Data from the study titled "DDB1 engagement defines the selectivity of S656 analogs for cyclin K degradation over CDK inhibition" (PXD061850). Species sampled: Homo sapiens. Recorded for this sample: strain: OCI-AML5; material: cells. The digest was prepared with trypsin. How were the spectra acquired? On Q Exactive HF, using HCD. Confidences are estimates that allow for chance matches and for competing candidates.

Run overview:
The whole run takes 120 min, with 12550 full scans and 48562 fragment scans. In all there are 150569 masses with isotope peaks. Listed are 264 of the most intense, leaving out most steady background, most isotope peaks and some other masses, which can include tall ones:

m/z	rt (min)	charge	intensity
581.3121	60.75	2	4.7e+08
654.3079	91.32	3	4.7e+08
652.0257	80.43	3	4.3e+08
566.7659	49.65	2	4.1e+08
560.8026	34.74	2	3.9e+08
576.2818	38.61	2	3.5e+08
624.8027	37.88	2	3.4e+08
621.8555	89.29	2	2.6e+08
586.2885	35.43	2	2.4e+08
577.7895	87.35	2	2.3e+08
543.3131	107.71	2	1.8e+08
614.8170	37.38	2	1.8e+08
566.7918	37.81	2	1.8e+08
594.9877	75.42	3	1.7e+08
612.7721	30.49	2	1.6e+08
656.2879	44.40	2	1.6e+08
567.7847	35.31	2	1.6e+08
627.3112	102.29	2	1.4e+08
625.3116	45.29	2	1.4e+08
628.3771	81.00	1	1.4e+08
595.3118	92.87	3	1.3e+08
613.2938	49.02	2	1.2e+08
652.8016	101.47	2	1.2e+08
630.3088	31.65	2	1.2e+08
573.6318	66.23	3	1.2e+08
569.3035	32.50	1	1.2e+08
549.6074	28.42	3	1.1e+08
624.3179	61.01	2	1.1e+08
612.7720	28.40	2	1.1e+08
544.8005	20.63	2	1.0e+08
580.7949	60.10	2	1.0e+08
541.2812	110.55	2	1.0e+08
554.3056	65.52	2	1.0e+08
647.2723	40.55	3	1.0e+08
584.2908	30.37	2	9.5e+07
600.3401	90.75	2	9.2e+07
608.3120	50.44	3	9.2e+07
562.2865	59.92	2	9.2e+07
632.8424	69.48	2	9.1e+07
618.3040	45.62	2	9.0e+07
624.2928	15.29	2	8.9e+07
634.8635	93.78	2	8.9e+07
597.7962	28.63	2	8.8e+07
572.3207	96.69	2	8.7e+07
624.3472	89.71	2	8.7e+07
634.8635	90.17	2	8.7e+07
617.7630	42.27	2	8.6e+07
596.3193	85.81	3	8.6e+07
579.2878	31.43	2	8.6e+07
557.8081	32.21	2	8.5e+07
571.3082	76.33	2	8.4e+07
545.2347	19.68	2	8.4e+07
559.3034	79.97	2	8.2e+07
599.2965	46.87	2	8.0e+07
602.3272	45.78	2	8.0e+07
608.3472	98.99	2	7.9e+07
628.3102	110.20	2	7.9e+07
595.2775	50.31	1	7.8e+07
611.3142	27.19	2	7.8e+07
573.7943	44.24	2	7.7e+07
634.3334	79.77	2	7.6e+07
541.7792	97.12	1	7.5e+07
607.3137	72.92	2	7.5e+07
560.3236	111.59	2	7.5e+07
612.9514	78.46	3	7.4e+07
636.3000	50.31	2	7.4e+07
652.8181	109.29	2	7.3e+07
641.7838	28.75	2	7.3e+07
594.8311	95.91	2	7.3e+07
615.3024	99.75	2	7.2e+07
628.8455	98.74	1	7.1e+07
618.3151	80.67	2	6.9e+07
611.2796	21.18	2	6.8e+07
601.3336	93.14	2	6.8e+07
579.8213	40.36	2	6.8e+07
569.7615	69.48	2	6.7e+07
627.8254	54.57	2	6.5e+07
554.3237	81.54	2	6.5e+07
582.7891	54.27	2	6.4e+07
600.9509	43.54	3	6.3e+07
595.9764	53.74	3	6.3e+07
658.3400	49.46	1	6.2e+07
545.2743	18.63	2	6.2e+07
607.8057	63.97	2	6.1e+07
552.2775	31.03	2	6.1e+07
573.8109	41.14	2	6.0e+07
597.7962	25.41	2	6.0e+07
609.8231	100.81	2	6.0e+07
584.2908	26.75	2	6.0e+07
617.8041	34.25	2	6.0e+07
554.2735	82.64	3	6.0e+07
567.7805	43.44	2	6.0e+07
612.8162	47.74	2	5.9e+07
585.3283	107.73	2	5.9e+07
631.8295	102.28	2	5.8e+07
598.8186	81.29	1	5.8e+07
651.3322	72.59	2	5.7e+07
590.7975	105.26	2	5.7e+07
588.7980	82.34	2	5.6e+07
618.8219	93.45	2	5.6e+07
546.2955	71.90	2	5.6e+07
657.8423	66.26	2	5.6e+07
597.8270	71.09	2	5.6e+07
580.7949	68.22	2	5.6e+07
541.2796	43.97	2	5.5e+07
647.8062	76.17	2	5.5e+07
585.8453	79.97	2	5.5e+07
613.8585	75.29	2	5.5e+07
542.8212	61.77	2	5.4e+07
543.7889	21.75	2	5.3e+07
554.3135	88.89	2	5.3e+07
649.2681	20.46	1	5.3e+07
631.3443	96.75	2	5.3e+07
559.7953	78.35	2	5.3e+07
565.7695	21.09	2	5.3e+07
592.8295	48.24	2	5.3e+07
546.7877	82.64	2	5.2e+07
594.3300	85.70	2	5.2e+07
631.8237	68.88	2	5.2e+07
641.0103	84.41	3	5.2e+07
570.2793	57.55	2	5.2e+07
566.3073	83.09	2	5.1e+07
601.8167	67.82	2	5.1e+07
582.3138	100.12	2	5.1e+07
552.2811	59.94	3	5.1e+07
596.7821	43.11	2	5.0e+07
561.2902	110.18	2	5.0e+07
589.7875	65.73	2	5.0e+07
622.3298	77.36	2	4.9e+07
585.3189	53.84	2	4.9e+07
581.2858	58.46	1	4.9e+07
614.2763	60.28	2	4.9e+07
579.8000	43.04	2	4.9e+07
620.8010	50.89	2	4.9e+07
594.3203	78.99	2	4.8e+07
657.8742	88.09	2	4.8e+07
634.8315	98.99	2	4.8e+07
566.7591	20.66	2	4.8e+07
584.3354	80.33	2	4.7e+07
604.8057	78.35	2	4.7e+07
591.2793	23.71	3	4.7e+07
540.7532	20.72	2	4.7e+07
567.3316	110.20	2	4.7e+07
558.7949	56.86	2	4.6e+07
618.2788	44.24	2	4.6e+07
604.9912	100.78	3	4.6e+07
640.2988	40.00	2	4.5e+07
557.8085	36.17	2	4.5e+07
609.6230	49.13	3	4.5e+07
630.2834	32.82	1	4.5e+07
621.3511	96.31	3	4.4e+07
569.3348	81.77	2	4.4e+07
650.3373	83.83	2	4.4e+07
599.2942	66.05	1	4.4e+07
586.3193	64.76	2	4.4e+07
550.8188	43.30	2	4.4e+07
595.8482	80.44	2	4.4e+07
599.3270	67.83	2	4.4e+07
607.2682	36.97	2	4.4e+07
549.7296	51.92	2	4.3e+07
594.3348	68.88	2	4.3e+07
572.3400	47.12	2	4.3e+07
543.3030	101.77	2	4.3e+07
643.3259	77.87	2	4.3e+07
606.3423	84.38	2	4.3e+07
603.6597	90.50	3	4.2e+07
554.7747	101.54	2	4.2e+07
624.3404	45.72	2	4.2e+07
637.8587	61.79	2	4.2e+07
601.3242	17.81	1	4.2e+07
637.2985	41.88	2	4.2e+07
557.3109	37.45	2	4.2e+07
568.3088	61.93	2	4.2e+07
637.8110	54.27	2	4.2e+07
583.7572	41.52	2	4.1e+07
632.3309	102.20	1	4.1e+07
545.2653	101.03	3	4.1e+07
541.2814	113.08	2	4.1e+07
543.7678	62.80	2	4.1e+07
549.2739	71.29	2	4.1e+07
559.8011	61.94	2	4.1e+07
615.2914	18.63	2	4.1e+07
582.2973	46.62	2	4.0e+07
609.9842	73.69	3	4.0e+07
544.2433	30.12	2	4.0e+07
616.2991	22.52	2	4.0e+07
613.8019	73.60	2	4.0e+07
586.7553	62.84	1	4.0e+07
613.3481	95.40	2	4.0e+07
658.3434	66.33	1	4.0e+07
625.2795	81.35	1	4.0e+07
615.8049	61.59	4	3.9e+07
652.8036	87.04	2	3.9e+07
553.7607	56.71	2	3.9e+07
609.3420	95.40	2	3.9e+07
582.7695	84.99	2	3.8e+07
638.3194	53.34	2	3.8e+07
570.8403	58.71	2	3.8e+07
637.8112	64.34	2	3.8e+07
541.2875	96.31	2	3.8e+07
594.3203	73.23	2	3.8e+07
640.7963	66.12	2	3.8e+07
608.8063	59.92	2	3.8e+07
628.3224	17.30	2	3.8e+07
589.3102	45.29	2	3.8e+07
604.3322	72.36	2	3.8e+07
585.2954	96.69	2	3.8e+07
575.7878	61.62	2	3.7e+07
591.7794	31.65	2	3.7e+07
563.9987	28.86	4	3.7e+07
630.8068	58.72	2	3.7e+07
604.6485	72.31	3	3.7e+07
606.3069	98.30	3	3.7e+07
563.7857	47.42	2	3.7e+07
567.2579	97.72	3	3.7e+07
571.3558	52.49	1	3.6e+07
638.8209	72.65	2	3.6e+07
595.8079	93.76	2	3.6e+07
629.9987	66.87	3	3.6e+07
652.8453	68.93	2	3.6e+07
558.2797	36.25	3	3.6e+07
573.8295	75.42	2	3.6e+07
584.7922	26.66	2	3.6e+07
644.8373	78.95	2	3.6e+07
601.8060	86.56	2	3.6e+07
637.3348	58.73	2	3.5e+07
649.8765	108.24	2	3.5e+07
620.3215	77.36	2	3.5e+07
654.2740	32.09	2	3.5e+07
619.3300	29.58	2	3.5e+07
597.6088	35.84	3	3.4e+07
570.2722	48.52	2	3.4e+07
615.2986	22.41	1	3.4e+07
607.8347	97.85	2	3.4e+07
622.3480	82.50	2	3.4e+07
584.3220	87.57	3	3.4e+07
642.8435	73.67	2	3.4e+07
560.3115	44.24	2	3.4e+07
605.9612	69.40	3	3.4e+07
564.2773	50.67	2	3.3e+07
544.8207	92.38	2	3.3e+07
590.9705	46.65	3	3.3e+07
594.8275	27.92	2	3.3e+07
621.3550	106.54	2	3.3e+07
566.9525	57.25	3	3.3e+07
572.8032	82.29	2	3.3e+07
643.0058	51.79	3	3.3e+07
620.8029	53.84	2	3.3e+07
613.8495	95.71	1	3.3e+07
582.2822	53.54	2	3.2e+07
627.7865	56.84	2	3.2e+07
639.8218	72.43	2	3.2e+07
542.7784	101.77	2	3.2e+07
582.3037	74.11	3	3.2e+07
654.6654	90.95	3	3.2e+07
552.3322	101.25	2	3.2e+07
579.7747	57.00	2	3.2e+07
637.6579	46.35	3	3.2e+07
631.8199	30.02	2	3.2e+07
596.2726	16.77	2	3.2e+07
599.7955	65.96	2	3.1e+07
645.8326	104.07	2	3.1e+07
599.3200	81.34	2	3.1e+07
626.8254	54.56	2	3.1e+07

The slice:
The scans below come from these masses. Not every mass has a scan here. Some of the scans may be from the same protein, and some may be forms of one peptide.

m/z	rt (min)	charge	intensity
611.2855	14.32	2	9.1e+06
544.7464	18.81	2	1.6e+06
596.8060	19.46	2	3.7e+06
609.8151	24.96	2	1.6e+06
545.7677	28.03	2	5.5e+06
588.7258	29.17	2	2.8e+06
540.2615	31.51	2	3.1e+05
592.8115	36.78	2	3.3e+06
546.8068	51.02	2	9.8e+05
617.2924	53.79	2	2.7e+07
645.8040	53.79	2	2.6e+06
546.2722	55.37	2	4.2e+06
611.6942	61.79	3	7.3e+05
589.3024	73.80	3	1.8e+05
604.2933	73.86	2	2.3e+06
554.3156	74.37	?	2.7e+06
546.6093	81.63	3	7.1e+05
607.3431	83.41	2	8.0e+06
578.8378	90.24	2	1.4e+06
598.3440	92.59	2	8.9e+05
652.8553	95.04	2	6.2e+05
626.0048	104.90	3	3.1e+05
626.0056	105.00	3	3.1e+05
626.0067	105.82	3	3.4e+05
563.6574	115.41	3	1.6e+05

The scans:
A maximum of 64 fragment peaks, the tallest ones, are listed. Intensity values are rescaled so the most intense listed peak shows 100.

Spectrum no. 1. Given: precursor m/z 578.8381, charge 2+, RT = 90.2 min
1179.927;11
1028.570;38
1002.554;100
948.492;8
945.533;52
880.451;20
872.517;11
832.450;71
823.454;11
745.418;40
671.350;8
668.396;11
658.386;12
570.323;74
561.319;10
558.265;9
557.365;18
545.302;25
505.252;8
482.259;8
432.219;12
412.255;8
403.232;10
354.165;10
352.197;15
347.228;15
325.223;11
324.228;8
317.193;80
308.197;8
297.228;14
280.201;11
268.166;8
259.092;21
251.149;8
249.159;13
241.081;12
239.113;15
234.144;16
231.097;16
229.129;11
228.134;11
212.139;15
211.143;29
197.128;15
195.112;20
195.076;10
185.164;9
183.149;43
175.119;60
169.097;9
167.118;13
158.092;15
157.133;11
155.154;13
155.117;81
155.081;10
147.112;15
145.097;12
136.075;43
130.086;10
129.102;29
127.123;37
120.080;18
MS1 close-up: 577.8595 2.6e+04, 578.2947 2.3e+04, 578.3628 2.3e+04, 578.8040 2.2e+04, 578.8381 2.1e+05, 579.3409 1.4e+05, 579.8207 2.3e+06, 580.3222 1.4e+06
ID: (+26.02)-KGLSSILDAAR (strong)
Protein: Rho guanine nucleotide exchange factor 1 (ARHGEF1, Q92888)
Assigned peaks: 127.123 -> a1; 155.117 -> b1; 158.092 -> y1-NH3; 175.119 -> y1; 195.112 -> b2-NH3; 212.139 -> b2; 229.129 -> y2-NH3; 297.228 -> a3; 308.197 -> b3-NH3; 317.193 -> y3; 325.223 -> b3; 412.255 -> b4; 432.219 -> y4; 482.259 -> b5-NH3; 545.302 -> y5; 570.323 -> parent-NH3++; 658.386 -> y6; 745.418 -> y7; 823.454 -> b8-NH3; 832.450 -> y8; 945.533 -> y9; 1002.554 -> y10

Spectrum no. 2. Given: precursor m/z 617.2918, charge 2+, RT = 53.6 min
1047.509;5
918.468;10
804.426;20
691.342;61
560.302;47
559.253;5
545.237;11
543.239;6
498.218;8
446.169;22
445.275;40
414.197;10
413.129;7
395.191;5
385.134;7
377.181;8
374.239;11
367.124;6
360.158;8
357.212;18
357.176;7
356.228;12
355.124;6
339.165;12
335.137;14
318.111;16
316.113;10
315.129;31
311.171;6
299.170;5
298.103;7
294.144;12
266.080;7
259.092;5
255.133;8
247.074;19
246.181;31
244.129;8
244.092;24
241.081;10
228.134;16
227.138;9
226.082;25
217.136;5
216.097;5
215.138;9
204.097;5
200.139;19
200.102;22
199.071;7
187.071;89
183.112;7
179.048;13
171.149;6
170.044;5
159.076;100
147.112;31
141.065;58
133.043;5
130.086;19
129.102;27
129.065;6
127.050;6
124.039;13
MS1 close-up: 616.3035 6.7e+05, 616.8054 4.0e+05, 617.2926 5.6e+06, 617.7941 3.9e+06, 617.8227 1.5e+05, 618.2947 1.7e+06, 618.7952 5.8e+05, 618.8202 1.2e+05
ID: GEENLMDAQVK (very strong)
Protein: T-complex protein 1 subunit theta (CCT8, P50990)
Assigned peaks: 129.102 -> y1-H2O; 130.086 -> y1-NH3; 147.112 -> y1; 159.076 -> a2; 187.071 -> b2; 200.102 -> AQ internal; 200.139 -> NL-CO internal; 216.097 -> EN-CO internal; 226.082 -> EN-H2O internal; 228.134 -> NL internal; 241.081 -> EE-H2O internal; 244.092 -> EN internal; 246.181 -> y2; 247.074 -> MD internal; 259.092 -> EE internal; 298.103 -> b3-H2O; 299.170 -> AQV internal; 315.129 -> DAQ internal; 316.113 -> b3; 318.111 -> MDA internal; 339.165 -> ENL-H2O internal; 356.228 -> y3-H2O; 357.176 -> ENL internal; 357.212 -> y3-NH3; 360.158 -> LMD internal; 374.239 -> y3; 413.129 -> b4-NH3; 414.197 -> DAQV internal; 445.275 -> y4; 446.169 -> MDAQ internal; 543.239 -> b5; 560.302 -> y5; 691.342 -> y6; 804.426 -> y7; 918.468 -> y8; 1047.509 -> y9

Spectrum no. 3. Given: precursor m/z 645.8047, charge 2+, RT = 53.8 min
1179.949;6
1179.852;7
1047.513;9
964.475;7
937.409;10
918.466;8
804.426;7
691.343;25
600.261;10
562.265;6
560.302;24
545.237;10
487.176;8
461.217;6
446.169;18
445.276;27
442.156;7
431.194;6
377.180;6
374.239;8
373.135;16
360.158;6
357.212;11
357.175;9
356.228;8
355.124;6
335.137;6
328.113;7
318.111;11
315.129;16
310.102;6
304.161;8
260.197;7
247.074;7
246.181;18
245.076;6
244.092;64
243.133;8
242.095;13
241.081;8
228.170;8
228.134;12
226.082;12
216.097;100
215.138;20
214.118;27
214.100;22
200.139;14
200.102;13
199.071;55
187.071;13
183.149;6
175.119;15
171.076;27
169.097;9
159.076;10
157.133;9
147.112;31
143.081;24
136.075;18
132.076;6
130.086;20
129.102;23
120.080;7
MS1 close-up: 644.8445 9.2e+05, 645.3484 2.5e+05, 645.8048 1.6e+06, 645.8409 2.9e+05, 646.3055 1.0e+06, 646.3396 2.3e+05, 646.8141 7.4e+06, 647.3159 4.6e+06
Relative to scan 2, this peptide measures about 57.03 Da heavier. The peaks in common include scan 2's y2, y3, y4, y5, y6, y7, y8 and y9. Moved by the same mass: that scan's b2 to 244.092, b3 to 373.135, b5 to 600.261.
ID: (+57.02)-GEENLMDAQVK (moderate)
Protein: T-complex protein 1 subunit theta (CCT8, P50990), if the peptide is right
Assigned peaks: 129.102 -> y1-H2O; 130.086 -> y1-NH3; 147.112 -> y1; 159.076 -> DA-CO internal; 187.071 -> DA internal; 200.102 -> AQ internal; 200.139 -> NL-CO internal; 216.097 -> a2; 226.082 -> b2-H2O; 228.134 -> NL internal; 228.170 -> y2-H2O; 244.092 -> b2; 246.181 -> y2; 247.074 -> MD internal; 315.129 -> DAQ internal; 318.111 -> MDA internal; 355.124 -> b3-H2O; 356.228 -> y3-H2O; 357.175 -> ENL internal; 357.212 -> y3-NH3; 360.158 -> LMD internal; 373.135 -> b3; 374.239 -> y3; 431.194 -> LMDA internal; 445.276 -> y4; 446.169 -> MDAQ internal; 487.176 -> b4; 560.302 -> y5; 600.261 -> b5; 691.343 -> y6; 804.426 -> y7; 918.466 -> y8; 1047.513 -> y9

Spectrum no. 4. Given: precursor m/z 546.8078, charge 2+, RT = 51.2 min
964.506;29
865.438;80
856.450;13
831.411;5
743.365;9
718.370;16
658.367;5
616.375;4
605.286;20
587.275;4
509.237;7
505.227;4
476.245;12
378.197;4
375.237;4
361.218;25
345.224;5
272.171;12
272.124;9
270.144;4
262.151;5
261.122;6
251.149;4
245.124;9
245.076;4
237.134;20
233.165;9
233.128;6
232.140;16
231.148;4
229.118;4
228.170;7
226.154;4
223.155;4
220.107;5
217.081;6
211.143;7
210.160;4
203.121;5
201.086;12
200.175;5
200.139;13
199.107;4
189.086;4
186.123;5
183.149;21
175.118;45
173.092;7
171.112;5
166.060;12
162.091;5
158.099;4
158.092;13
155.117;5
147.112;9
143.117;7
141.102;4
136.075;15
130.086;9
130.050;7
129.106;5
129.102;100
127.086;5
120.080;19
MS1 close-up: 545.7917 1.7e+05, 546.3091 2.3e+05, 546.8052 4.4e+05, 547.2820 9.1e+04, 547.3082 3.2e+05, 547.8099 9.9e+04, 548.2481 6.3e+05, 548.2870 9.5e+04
ID: KVFIEDVSR (very strong)
Protein: Argininosuccinate synthase (ASS1, P00966)
Assigned peaks: 120.080 -> immonium F; 158.092 -> y1-NH3; 175.118 -> y1; 200.175 -> a2; 210.160 -> b2-H2O; 211.143 -> b2-NH3; 217.081 -> ED-CO internal; 228.170 -> b2; 245.076 -> ED internal; 245.124 -> y2-NH3; 262.151 -> y2; 361.218 -> y3; 375.237 -> b3; 476.245 -> y4; 505.227 -> FIED internal; 587.275 -> y5-H2O; 605.286 -> y5; 718.370 -> y6; 865.438 -> y7; 964.506 -> y8

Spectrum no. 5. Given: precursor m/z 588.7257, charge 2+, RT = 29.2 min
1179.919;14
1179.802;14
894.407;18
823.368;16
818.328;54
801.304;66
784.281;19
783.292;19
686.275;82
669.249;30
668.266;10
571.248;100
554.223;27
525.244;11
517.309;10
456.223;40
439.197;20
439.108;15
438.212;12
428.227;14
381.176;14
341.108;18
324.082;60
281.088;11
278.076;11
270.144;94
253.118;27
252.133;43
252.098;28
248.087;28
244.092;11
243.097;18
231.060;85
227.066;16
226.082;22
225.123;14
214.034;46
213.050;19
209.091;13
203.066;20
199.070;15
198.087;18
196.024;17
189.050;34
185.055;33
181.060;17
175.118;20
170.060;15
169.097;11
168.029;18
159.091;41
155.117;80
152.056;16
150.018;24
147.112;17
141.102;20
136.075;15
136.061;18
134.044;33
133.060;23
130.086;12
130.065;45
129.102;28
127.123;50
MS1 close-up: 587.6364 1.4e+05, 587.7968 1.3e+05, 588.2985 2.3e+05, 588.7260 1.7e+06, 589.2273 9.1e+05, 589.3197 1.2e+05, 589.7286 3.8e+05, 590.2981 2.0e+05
ID: (+26.02)-KDWDDDQND (strong)
Protein: T-complex protein 1 subunit theta (CCT8, P50990)
Assigned peaks: 127.123 -> a1; 134.044 -> y1; 155.117 -> b1; 159.091 -> immonium W; 231.060 -> y2-NH3; 244.092 -> DQ internal; 248.087 -> y2; 252.133 -> b2-H2O; 253.118 -> b2-NH3; 270.144 -> b2; 428.227 -> a3; 438.212 -> b3-H2O; 439.197 -> b3-NH3; 456.223 -> b3; 554.223 -> b4-NH3; 571.248 -> b4; 668.266 -> b5-H2O; 669.249 -> b5-NH3; 686.275 -> b5; 783.292 -> b6-H2O; 784.281 -> b6-NH3; 801.304 -> b6

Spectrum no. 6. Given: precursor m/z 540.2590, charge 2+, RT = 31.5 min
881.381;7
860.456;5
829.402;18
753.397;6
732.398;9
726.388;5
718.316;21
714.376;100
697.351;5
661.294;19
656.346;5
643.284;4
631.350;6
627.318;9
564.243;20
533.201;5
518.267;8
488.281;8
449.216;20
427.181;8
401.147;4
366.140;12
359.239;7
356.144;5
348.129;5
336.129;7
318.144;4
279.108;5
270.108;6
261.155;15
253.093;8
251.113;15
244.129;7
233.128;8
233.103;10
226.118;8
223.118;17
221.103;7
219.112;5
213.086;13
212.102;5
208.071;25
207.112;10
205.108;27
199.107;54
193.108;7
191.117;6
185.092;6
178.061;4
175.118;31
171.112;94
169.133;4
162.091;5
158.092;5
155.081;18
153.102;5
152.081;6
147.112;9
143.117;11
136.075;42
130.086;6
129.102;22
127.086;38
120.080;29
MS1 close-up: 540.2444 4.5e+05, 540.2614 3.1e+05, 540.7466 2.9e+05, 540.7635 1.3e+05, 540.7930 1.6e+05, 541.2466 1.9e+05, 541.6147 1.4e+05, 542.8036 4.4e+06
ID: (+26.02)-SHDPEEAIR (strong)
Protein: Sister chromatid cohesion protein PDS5 homolog A (PDS5A, Q29RF7) (or a close relative)
Assigned peaks: 158.092 -> y1-NH3; 175.118 -> y1; 223.118 -> a2; 233.103 -> b2-H2O; 251.113 -> b2; 348.129 -> b3-H2O; 356.144 -> PEE internal; 359.239 -> y3; 366.140 -> b3; 427.181 -> PEEA internal; 488.281 -> y4; 697.351 -> y6-NH3; 714.376 -> y6; 829.402 -> y7

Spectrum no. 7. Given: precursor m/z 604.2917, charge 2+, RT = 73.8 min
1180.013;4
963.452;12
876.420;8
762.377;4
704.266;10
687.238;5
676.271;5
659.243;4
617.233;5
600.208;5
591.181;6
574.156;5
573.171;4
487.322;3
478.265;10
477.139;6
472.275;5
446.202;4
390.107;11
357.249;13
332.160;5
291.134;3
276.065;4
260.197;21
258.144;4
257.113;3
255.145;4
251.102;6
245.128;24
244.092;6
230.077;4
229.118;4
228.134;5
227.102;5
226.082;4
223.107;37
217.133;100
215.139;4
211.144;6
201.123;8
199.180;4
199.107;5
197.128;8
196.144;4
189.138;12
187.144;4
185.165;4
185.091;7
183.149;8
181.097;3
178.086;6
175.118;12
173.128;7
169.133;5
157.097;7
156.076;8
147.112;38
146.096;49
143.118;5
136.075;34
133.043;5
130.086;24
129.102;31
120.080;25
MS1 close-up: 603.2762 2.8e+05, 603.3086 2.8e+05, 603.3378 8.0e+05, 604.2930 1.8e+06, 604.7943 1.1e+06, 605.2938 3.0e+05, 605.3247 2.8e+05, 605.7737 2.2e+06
ID: (+26.02)-FASGGC(+57.02)DNLIK (strong)
Protein: Protein SEC13 homolog (SEC13, P55735)
Assigned peaks: 120.080 -> immonium F; 129.102 -> y1-H2O; 130.086 -> y1-NH3; 133.043 -> immonium C(cam); 146.096 -> a1; 147.112 -> y1; 217.133 -> a2; 228.134 -> NL internal; 230.077 -> DN internal; 245.128 -> b2; 260.197 -> y2; 276.065 -> C(+57.02)D internal; 332.160 -> b3; 390.107 -> C(+57.02)DN internal; 446.202 -> b5; 487.322 -> y4; 762.377 -> y6; 876.420 -> y8; 963.452 -> y9

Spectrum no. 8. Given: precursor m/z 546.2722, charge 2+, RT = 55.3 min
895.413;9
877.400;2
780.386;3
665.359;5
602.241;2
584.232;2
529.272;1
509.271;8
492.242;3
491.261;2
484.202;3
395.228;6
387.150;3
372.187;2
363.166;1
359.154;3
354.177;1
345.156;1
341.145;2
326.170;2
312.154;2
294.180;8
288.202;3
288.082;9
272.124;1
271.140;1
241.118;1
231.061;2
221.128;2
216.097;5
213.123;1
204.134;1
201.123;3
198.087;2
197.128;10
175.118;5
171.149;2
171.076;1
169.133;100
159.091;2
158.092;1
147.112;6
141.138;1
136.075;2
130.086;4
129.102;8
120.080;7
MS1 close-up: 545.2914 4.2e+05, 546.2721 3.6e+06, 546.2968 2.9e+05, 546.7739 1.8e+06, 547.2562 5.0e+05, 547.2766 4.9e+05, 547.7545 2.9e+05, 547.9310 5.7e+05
ID: (+26.02)-AVDDGVNTFK (strong)
Protein: T-complex protein 1 subunit theta (CCT8, P50990)
Assigned peaks: 120.080 -> immonium F; 129.102 -> y1-H2O; 130.086 -> y1-NH3; 147.112 -> y1; 169.133 -> a2; 197.128 -> b2; 198.087 -> NT-H2O internal; 216.097 -> NT internal; 231.061 -> DD internal; 271.140 -> GVN internal; 272.124 -> DGV internal; 288.082 -> DDG internal; 294.180 -> y2; 312.154 -> b3; 345.156 -> NTF-H2O internal; 363.166 -> NTF internal; 372.187 -> GVNT internal; 387.150 -> VDDG internal; 395.228 -> y3; 484.202 -> b5; 491.261 -> y4-H2O; 492.242 -> y4-NH3; 509.271 -> y4; 665.359 -> y6; 780.386 -> y7; 877.400 -> y8-H2O; 895.413 -> y8

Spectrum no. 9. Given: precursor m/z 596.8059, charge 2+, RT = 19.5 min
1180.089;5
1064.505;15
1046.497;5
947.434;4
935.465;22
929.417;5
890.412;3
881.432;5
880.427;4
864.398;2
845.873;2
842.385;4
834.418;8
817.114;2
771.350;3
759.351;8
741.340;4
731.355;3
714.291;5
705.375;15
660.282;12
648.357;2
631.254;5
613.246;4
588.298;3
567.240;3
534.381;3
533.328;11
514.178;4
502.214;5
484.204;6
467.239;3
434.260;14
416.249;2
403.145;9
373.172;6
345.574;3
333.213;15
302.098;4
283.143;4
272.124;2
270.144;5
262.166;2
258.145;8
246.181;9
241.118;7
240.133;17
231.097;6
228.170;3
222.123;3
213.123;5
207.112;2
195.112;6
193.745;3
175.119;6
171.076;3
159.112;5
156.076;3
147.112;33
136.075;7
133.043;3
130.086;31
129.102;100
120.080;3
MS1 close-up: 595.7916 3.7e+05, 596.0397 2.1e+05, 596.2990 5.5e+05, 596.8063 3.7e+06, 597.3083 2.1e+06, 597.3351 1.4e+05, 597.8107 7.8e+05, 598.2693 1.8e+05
ID: KETEGDVTSVK (very strong)
Protein: T-complex protein 1 subunit theta (CCT8, P50990)
Assigned peaks: 129.102 -> y1-H2O; 130.086 -> y1-NH3; 147.112 -> y1; 228.170 -> y2-H2O; 231.097 -> ET internal; 240.133 -> b2-H2O; 241.118 -> b2-NH3; 246.181 -> y2; 258.145 -> b2; 272.124 -> GDV internal; 302.098 -> EGD internal; 333.213 -> y3; 373.172 -> GDVT internal; 403.145 -> TEGD internal; 416.249 -> y4-H2O; 434.260 -> y4; 533.328 -> y5; 588.298 -> parent-NH3++; 648.357 -> y6; 660.282 -> b6; 705.375 -> y7; 731.355 -> a7; 741.340 -> b7-H2O; 759.351 -> b7; 834.418 -> y8; 842.385 -> b8-H2O; 929.417 -> b9-H2O; 935.465 -> y9; 947.434 -> b9; 1046.497 -> b10; 1064.505 -> y10

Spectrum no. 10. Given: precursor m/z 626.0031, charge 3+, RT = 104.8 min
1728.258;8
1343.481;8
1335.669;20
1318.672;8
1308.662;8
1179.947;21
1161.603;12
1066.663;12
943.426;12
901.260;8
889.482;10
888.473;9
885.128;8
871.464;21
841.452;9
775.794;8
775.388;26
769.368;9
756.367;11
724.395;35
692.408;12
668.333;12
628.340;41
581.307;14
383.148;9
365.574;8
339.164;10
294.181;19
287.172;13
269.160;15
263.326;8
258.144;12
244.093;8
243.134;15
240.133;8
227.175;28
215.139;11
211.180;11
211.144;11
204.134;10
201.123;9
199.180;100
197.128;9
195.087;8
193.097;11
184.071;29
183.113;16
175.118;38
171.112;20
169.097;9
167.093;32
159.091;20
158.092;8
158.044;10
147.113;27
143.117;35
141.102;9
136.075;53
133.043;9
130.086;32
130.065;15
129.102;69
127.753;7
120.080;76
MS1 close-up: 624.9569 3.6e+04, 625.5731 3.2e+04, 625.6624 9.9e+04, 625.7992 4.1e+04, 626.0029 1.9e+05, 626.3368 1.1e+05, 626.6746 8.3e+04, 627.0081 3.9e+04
ID: ILGSGISSSSVLH(+57.02)GMVFK (moderate)
Protein: T-complex protein 1 subunit theta (CCT8, P50990), if the peptide is right
Assigned peaks: 120.080 -> immonium F; 129.102 -> y1-H2O; 130.086 -> y1-NH3; 147.113 -> y1; 197.128 -> y3++; 199.180 -> a2; 227.175 -> b2; 240.133 -> LGS-H2O internal; 258.144 -> LGS internal; 294.181 -> y2; 383.148 -> H(+57.02)GM internal; 581.307 -> y5; 668.333 -> y12++; 775.388 -> y6; 888.473 -> y7; 889.482 -> y7 13C; 1161.603 -> y10; 1335.669 -> y12

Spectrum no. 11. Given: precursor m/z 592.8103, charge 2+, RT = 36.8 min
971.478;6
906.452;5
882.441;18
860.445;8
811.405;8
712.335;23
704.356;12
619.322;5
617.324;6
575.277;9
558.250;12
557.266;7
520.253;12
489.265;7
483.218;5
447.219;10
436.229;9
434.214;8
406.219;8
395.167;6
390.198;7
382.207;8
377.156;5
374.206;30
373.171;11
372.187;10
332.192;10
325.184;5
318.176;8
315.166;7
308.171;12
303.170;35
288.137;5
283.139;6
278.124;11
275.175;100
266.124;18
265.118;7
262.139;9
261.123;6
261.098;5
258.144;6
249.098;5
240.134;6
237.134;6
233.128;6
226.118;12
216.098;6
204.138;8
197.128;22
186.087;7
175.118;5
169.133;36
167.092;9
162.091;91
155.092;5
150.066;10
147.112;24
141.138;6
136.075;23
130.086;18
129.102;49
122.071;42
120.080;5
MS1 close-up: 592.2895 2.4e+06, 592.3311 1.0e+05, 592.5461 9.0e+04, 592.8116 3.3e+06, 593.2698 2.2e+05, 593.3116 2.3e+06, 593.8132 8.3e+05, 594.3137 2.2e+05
ID: (+26.02)-LYAVHQEGNK (strong)
Protein: T-complex protein 1 subunit theta (CCT8, P50990)
Assigned peaks: 129.102 -> y1-H2O; 130.086 -> y1-NH3; 136.075 -> immonium Y; 147.112 -> y1; 275.175 -> a2; 303.170 -> b2; 308.171 -> AVH internal; 318.176 -> y3; 374.206 -> b3; 377.156 -> HQE-H2O internal; 395.167 -> HQE internal; 436.229 -> AVHQ internal; 447.219 -> y4; 557.266 -> y5-H2O; 558.250 -> y5-NH3; 575.277 -> y5; 712.335 -> y6; 811.405 -> y7; 882.441 -> y8; 906.452 -> b8-H2O

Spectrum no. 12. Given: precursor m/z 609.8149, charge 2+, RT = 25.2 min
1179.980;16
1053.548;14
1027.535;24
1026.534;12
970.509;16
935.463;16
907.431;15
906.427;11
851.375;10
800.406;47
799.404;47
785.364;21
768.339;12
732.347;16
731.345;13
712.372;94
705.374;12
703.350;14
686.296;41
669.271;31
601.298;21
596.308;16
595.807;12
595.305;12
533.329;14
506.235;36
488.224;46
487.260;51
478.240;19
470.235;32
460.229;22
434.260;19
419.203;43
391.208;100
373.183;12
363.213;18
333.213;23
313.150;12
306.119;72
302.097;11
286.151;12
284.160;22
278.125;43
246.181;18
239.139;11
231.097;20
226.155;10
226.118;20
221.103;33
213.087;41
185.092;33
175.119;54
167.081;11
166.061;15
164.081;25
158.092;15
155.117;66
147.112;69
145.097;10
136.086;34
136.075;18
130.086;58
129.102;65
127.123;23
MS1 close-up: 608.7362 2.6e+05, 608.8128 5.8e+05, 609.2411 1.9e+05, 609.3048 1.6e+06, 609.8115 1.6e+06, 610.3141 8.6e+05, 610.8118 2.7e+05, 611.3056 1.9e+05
Relative to scan 9, the neutral mass is about 26.02 Da heavier. The peaks in common include scan 9's y1, y2, y3, y4, y5, y7 and y9. Shifted by that mass: scan 9's b2 to 284.160, b6 to 686.296, b7 to 785.364.
ID: (+26.02)-KETEGDVTSVK (strong)
Protein: T-complex protein 1 subunit theta (CCT8, P50990)
Assigned peaks: 127.123 -> a1; 129.102 -> y1-H2O; 130.086 -> y1-NH3; 147.112 -> y1; 155.117 -> b1; 246.181 -> y2; 284.160 -> b2; 302.097 -> EGD internal; 333.213 -> y3; 434.260 -> y4; 533.329 -> y5; 601.298 -> parent-NH3++; 669.271 -> b6-NH3; 686.296 -> b6; 705.374 -> y7; 768.339 -> b7-NH3; 785.364 -> b7; 935.463 -> y9

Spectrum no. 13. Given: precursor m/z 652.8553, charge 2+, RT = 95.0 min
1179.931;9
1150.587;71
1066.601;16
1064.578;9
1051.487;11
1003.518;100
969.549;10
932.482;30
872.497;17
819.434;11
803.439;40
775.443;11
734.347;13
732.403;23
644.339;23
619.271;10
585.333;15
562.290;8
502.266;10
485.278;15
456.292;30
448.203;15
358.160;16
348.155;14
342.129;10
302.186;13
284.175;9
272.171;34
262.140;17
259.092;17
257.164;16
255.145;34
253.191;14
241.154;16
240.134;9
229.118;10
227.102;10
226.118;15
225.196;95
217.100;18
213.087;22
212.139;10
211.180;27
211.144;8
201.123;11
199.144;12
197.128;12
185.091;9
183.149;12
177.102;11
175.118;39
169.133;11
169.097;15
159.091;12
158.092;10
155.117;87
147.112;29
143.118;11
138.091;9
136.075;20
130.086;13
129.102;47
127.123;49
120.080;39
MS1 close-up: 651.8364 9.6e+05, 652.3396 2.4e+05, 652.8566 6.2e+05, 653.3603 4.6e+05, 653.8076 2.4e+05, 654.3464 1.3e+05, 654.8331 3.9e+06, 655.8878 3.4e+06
ID: (+26.02)-KFAEAFEAIPR (strong)
Protein: T-complex protein 1 subunit theta (CCT8, P50990)
Assigned peaks: 120.080 -> immonium F; 127.123 -> a1; 155.117 -> b1; 158.092 -> y1-NH3; 175.118 -> y1; 183.149 -> IP-CO internal; 211.144 -> IP internal; 255.145 -> y2-NH3; 272.171 -> y2; 284.175 -> b2-H2O; 302.186 -> b2; 348.155 -> FAE internal; 456.292 -> y4; 502.266 -> b4; 585.333 -> y5; 644.339 -> parent-NH3++; 732.403 -> y6; 803.439 -> y7; 932.482 -> y8; 1003.518 -> y9; 1150.587 -> y10

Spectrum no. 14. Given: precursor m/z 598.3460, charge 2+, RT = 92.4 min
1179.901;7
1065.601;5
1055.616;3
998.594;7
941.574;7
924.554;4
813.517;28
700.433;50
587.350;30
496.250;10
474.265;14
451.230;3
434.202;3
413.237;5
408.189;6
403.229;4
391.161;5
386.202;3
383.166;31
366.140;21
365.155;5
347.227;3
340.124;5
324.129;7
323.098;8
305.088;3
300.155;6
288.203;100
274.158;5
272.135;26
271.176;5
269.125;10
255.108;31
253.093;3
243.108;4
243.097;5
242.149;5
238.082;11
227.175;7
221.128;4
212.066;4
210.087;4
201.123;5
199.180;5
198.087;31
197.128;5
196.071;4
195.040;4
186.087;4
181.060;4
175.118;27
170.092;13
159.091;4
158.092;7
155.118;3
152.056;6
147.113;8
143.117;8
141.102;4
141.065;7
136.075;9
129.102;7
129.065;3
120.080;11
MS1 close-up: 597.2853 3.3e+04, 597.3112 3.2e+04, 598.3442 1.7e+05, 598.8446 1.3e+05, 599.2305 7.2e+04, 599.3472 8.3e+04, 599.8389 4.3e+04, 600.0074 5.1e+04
ID: (+26.02)-NGGQILIADLR (strong)
Protein: Protein SEC13 homolog (SEC13, P55735)
Assigned peaks: 141.065 -> b1; 158.092 -> y1-NH3; 170.092 -> a2; 175.118 -> y1; 181.060 -> b2-NH3; 186.087 -> GQ internal; 198.087 -> b2; 199.180 -> IL-CO internal; 227.175 -> IL internal; 238.082 -> b3-NH3; 242.149 -> QI internal; 243.108 -> GGQ internal; 255.108 -> b3; 271.176 -> y2-NH3; 288.203 -> y2; 300.155 -> IAD internal; 365.155 -> b4-H2O; 366.140 -> b4-NH3; 383.166 -> b4; 386.202 -> y3-NH3; 403.229 -> y3; 413.237 -> LIAD internal; 474.265 -> y4; 496.250 -> b5; 587.350 -> y5; 700.433 -> y6; 813.517 -> y7; 924.554 -> y8-NH3; 941.574 -> y8; 998.594 -> y9; 1055.616 -> y10

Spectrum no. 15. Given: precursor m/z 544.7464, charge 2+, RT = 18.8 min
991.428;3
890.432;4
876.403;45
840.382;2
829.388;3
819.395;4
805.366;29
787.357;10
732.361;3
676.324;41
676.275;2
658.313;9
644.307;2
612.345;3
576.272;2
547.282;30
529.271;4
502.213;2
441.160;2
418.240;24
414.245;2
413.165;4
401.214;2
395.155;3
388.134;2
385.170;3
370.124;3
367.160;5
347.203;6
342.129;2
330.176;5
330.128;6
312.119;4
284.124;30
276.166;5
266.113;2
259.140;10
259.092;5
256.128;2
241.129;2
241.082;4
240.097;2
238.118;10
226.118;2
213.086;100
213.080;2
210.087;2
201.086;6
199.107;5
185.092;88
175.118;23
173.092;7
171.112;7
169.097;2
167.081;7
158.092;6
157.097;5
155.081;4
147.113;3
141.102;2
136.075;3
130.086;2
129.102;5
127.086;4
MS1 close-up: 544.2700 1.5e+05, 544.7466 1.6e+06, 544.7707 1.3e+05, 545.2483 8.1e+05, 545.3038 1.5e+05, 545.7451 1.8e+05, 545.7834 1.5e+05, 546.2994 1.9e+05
ID: (+26.02)-ADAEEEAATR (strong)
Protein: Cytoplasmic dynein 1 intermediate chain 2 (DYNC1I2, Q13409)
Assigned peaks: 155.081 -> AT-H2O internal; 158.092 -> y1-NH3; 173.092 -> AT internal; 175.118 -> y1; 185.092 -> a2; 201.086 -> AE internal; 213.086 -> b2; 241.082 -> EE-H2O internal; 256.128 -> a3; 259.092 -> EE internal; 259.140 -> y2-NH3; 266.113 -> b3-H2O; 276.166 -> y2; 284.124 -> b3; 312.119 -> AEE-H2O internal; 330.128 -> AEE internal; 330.176 -> y3-NH3; 347.203 -> y3; 370.124 -> EEE-H2O internal; 385.170 -> a4; 388.134 -> EEE internal; 395.155 -> b4-H2O; 401.214 -> y4-NH3; 413.165 -> b4; 418.240 -> y4; 529.271 -> y5-H2O; 547.282 -> y5; 658.313 -> y6-H2O; 676.324 -> y6; 787.357 -> y7-H2O; 805.366 -> y7; 876.403 -> y8; 991.428 -> y9

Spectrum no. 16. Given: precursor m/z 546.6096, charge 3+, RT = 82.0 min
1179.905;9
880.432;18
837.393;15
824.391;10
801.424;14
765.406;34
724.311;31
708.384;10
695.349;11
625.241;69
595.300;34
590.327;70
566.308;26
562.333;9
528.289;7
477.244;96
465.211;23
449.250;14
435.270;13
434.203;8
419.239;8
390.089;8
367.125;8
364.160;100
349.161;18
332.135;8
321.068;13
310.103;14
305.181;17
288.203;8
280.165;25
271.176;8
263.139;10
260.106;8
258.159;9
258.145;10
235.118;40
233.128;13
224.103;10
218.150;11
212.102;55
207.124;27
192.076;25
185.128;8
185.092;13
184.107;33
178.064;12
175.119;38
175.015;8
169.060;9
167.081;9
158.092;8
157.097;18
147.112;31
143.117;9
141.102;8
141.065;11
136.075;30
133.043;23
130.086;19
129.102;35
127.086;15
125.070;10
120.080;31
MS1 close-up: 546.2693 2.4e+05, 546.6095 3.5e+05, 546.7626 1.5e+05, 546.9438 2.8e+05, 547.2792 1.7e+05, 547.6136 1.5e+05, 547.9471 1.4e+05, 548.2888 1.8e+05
ID: (+26.02)-AHEILPNLVC(+57.02)C(+57.02)SAK (strong)
Protein: T-complex protein 1 subunit theta (CCT8, P50990)
Assigned peaks: 129.102 -> y1-H2O; 130.086 -> y1-NH3; 133.043 -> immonium C(cam); 147.112 -> y1; 184.107 -> PN-CO internal; 207.124 -> a2; 212.102 -> PN internal; 218.150 -> y2; 224.103 -> y4-H2O++; 235.118 -> b2; 260.106 -> VC(+57.02) internal; 305.181 -> y3; 321.068 -> C(+57.02)C(+57.02) internal; 364.160 -> b3; 449.250 -> a4; 465.211 -> y4; 477.244 -> b4; 562.333 -> a5; 590.327 -> b5; 625.241 -> y5; 724.311 -> y6; 801.424 -> b7; 837.393 -> y7

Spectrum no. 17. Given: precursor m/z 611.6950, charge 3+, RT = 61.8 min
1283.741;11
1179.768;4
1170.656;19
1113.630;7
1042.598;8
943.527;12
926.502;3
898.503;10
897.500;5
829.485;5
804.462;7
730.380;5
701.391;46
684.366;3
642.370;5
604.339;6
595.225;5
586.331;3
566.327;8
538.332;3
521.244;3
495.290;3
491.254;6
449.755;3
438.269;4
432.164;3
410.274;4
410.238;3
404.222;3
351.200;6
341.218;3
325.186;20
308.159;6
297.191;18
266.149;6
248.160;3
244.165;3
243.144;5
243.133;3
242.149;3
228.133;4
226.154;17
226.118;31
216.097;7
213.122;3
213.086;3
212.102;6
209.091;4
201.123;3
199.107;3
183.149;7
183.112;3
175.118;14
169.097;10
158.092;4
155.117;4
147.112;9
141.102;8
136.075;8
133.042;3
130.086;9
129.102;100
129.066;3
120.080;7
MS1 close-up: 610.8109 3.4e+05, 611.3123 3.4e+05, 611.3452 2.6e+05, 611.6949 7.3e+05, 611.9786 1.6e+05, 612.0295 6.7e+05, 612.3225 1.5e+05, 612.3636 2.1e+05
ID: PKPAGVLGAVNKPLSATGR (very strong)
Protein: Sister chromatid cohesion protein PDS5 homolog A (PDS5A, Q29RF7)
Assigned peaks: 158.092 -> y1-NH3; 175.118 -> y1; 226.118 -> PAG internal; 226.154 -> b2; 228.133 -> AGV internal; 242.149 -> LGA internal; 297.191 -> KPA internal; 325.186 -> PAGV internal; 341.218 -> AGVL internal; 351.200 -> y7++; 404.222 -> y4; 438.269 -> PAGVL internal; 491.254 -> y5; 495.290 -> PAGVLG internal; 586.331 -> y6-H2O; 604.339 -> y6; 642.370 -> y13++; 684.366 -> y7-NH3; 701.391 -> y7; 804.462 -> y17++; 829.485 -> y8; 926.502 -> y9-NH3; 943.527 -> y9; 1042.598 -> y10; 1113.630 -> y11; 1170.656 -> y12; 1283.741 -> y13

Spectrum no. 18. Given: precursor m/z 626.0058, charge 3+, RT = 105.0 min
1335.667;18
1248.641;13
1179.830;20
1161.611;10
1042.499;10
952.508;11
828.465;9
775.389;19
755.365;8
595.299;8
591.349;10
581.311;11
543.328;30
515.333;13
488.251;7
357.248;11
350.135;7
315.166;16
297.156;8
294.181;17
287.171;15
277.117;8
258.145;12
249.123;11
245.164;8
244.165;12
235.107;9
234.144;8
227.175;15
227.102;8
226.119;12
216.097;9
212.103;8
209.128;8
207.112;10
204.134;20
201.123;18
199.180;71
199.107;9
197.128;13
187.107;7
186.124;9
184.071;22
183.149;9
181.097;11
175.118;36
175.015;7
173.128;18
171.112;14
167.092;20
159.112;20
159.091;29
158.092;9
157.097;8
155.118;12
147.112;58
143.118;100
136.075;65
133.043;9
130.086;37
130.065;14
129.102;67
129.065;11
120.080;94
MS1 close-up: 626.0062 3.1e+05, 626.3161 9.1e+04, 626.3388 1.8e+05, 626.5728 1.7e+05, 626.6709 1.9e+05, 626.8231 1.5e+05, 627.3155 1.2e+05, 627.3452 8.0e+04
ID: ILGSGISSSSVLH(+57.02)GMVFK (moderate)
Protein: T-complex protein 1 subunit theta (CCT8, P50990), if the peptide is right
Assigned peaks: 120.080 -> immonium F; 129.102 -> y1-H2O; 130.086 -> y1-NH3; 147.112 -> y1; 197.128 -> y3++; 199.180 -> a2; 227.175 -> b2; 258.145 -> LGS internal; 294.181 -> y2; 315.166 -> LGSG internal; 581.311 -> y5; 775.389 -> y6; 1161.611 -> y10; 1248.641 -> y11; 1335.667 -> y12

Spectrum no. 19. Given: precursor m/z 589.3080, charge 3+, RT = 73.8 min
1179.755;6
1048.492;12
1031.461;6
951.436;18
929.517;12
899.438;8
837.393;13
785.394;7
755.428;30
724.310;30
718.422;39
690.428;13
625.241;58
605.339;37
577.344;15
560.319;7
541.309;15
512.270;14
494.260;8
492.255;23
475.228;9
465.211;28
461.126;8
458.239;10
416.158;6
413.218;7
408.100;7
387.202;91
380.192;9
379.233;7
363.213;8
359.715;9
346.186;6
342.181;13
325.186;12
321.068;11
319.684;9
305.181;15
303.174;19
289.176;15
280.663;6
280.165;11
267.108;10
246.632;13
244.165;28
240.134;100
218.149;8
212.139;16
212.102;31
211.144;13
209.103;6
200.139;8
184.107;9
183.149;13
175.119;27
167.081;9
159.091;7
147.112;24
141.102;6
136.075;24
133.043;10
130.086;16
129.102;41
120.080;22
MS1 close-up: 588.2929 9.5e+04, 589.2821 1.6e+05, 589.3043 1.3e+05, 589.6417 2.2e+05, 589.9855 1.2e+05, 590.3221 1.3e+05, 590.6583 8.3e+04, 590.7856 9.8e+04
Relative to scan 16, the neutral mass is about 128.10 Da heavier. The peaks in common include scan 16's y1, y2, y3, y4, y5, y6 and y7. Shifted by that mass: scan 16's b2 to 363.213 (b3 here), b3 to 492.255 (b4 here), b4 to 605.339 (b5 here), b5 to 718.422 (b6 here), b7 to 929.517 (b8 here).
ID: (+26.02)-KAHEILPNLVC(+57.02)C(+57.02)SAK (strong)
Protein: T-complex protein 1 subunit theta (CCT8, P50990)
Assigned peaks: 129.102 -> y1-H2O; 130.086 -> y1-NH3; 133.043 -> immonium C(cam); 147.112 -> y1; 200.139 -> y2-H2O; 218.149 -> y2; 246.632 -> b4++; 303.174 -> b5++; 305.181 -> y3; 325.186 -> LPN internal; 346.186 -> b3-NH3; 359.715 -> b6++; 363.213 -> b3; 380.192 -> HEI internal; 408.100 -> C(+57.02)C(+57.02)S internal; 465.211 -> y4; 475.228 -> b4-NH3; 492.255 -> b4; 577.344 -> a5; 605.339 -> b5; 625.241 -> y5; 690.428 -> a6; 718.422 -> b6; 724.310 -> y6; 837.393 -> y7; 929.517 -> b8; 951.436 -> y8; 1031.461 -> y9-NH3; 1048.492 -> y9

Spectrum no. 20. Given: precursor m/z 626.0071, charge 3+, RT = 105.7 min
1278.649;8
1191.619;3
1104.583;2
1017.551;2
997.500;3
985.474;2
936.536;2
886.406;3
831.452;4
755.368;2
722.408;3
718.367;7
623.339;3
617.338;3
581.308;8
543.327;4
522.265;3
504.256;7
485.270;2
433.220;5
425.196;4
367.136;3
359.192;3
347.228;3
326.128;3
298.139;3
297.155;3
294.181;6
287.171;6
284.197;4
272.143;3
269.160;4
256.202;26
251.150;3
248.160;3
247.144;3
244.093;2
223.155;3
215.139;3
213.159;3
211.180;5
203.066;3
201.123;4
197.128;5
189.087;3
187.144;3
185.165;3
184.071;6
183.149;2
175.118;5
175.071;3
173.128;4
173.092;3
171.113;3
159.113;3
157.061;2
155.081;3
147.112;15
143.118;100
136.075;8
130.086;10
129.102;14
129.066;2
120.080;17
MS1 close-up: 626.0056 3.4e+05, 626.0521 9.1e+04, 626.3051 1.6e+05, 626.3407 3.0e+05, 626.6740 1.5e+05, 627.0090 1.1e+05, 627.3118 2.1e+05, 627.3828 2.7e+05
ID: (+57.02)-ILGSGISSSSVLHGMVFK (strong)
Protein: T-complex protein 1 subunit theta (CCT8, P50990)
Assigned peaks: 120.080 -> immonium F; 129.102 -> y1-H2O; 130.086 -> y1-NH3; 143.118 -> a1; 147.112 -> y1; 157.061 -> SS-H2O internal; 171.113 -> b1; 173.128 -> IS-CO internal; 175.071 -> SS internal; 185.165 -> VL-CO internal; 197.128 -> y3++; 201.123 -> IS internal; 213.159 -> VL internal; 223.155 -> LH-CO internal; 247.144 -> VF internal; 251.150 -> LH internal; 256.202 -> a2; 284.197 -> b2; 294.181 -> y2; 326.128 -> HGM internal; 425.196 -> HGMV internal; 485.270 -> b5; 581.308 -> y5; 718.367 -> y6; 831.452 -> y7; 1017.551 -> y9; 1104.583 -> y10; 1191.619 -> y11; 1278.649 -> y12

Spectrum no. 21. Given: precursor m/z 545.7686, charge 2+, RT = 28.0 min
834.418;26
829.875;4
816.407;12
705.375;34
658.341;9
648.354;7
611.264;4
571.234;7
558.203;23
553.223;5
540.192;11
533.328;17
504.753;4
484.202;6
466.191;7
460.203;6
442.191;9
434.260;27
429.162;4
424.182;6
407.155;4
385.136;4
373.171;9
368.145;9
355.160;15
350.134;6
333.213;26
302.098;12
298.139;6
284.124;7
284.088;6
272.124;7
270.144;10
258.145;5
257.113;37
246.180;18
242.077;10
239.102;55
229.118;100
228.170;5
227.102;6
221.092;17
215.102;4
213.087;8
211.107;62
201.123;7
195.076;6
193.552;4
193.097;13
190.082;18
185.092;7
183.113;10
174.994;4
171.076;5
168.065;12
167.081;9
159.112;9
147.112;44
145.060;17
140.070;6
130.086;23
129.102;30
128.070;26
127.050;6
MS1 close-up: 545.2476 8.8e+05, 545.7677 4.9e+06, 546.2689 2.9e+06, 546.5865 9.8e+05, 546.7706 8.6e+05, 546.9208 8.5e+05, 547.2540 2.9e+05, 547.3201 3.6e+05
Relative to scan 12, this peptide measures about 128.09 Da lighter. The peaks in common include that scan's y1, y2, y3, y4, y5 and y7. Moved by the same mass: scan 12's b6 to 558.203 (b5 here).
ID: (+26.02)-ETEGDVTSVK (strong)
Protein: T-complex protein 1 subunit theta (CCT8, P50990)
Assigned peaks: 128.070 -> a1; 129.102 -> y1-H2O; 130.086 -> y1-NH3; 147.112 -> y1; 183.113 -> VT-H2O internal; 201.123 -> VT internal; 215.102 -> DV internal; 228.170 -> y2-H2O; 229.118 -> a2; 239.102 -> b2-H2O; 246.180 -> y2; 257.113 -> b2; 272.124 -> GDV internal; 284.088 -> EGD-H2O internal; 302.098 -> EGD internal; 333.213 -> y3; 368.145 -> b3-H2O; 373.171 -> GDVT internal; 434.260 -> y4; 533.328 -> y5; 540.192 -> b5-H2O; 558.203 -> b5; 648.354 -> y6; 705.375 -> y7; 816.407 -> y8-H2O; 834.418 -> y8

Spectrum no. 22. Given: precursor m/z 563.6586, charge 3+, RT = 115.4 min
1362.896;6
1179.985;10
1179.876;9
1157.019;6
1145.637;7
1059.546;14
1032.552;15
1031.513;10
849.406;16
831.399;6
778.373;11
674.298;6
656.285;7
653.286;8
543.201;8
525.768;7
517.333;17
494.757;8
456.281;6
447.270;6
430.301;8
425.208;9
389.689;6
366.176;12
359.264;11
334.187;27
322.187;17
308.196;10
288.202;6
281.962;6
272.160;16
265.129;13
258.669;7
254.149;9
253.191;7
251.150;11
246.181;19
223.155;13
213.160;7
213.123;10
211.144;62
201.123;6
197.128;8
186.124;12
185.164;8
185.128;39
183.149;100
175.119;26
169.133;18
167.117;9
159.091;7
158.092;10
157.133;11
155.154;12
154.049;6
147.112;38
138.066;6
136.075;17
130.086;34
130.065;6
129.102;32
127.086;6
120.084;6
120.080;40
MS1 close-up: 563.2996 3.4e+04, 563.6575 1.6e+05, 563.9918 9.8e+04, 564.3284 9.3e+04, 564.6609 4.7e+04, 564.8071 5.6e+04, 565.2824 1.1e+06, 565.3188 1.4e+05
ID: (+26.02)-IAPVHIDSEAISALVK (strong)
Protein: Sister chromatid cohesion protein PDS5 homolog A (PDS5A, Q29RF7)
Assigned peaks: 129.102 -> y1-H2O; 130.086 -> y1-NH3; 147.112 -> y1; 183.149 -> a2; 211.144 -> b2; 246.181 -> y2; 254.149 -> AIS-H2O internal; 272.160 -> AIS internal; 308.196 -> b3; 334.187 -> PVH internal; 359.264 -> y3; 366.176 -> HID internal; 430.301 -> y4; 447.270 -> PVHI internal; 494.757 -> b9++; 517.333 -> y5; 1032.552 -> y10; 1059.546 -> b10; 1145.637 -> y11

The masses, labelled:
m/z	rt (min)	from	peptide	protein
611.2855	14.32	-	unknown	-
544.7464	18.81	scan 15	(+26.02)-ADAEEEAATR	DYNC1I2
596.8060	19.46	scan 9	KETEGDVTSVK	CCT8
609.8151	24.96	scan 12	(+26.02)-KETEGDVTSVK	CCT8
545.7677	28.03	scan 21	(+26.02)-ETEGDVTSVK	CCT8
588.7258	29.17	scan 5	(+26.02)-KDWDDDQND	CCT8
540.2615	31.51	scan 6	(+26.02)-SHDPEEAIR	PDS5A (or a close relative)
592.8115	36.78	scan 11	(+26.02)-LYAVHQEGNK	CCT8
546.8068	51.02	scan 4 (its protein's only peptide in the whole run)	KVFIEDVSR	ASS1 (rests on one peptide)
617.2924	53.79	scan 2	GEENLMDAQVK	CCT8
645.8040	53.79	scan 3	(+57.02)-GEENLMDAQVK (uncertain)	CCT8, if the peptide is right
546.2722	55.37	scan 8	(+26.02)-AVDDGVNTFK	CCT8
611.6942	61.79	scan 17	PKPAGVLGAVNKPLSATGR	PDS5A
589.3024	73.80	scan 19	(+26.02)-KAHEILPNLVC(+57.02)C(+57.02)SAK	CCT8
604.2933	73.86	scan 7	(+26.02)-FASGGC(+57.02)DNLIK	SEC13
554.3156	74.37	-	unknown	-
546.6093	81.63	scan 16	(+26.02)-AHEILPNLVC(+57.02)C(+57.02)SAK	CCT8
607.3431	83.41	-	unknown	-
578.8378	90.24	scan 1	(+26.02)-KGLSSILDAAR	ARHGEF1
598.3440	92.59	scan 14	(+26.02)-NGGQILIADLR	SEC13
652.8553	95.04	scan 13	(+26.02)-KFAEAFEAIPR	CCT8
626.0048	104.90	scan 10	ILGSGISSSSVLH(+57.02)GMVFK (uncertain)	CCT8, if the peptide is right
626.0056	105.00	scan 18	ILGSGISSSSVLH(+57.02)GMVFK (uncertain)	CCT8, if the peptide is right
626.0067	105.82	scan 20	(+57.02)-ILGSGISSSSVLHGMVFK	CCT8
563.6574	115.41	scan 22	(+26.02)-IAPVHIDSEAISALVK	PDS5A

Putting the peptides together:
- Scans 2, 5, 8, 9, 11, 12, 13, 16, 19, 20 and 21: 10 peptides of T-complex protein 1 subunit theta (CCT8, P50990). These scans cover residues 138-152, 207-235, 271-281, 391-400, 440-450, 467-476 and 540-548 of its 548 residues. Scans 3, 10 and 18 may belong here too.
- Scans 6, 17 and 22: 3 peptides of Sister chromatid cohesion protein PDS5 homolog A (PDS5A, Q29RF7). These scans cover residues 369-377, 618-633 and 1135-1153 of its 1337 residues. 1 of the peptides could also come from a close relative.
- Scans 7 and 14: 2 peptides of Protein SEC13 homolog (SEC13, P55735). These scans cover residues 44-54 and 182-192 of its 322 residues.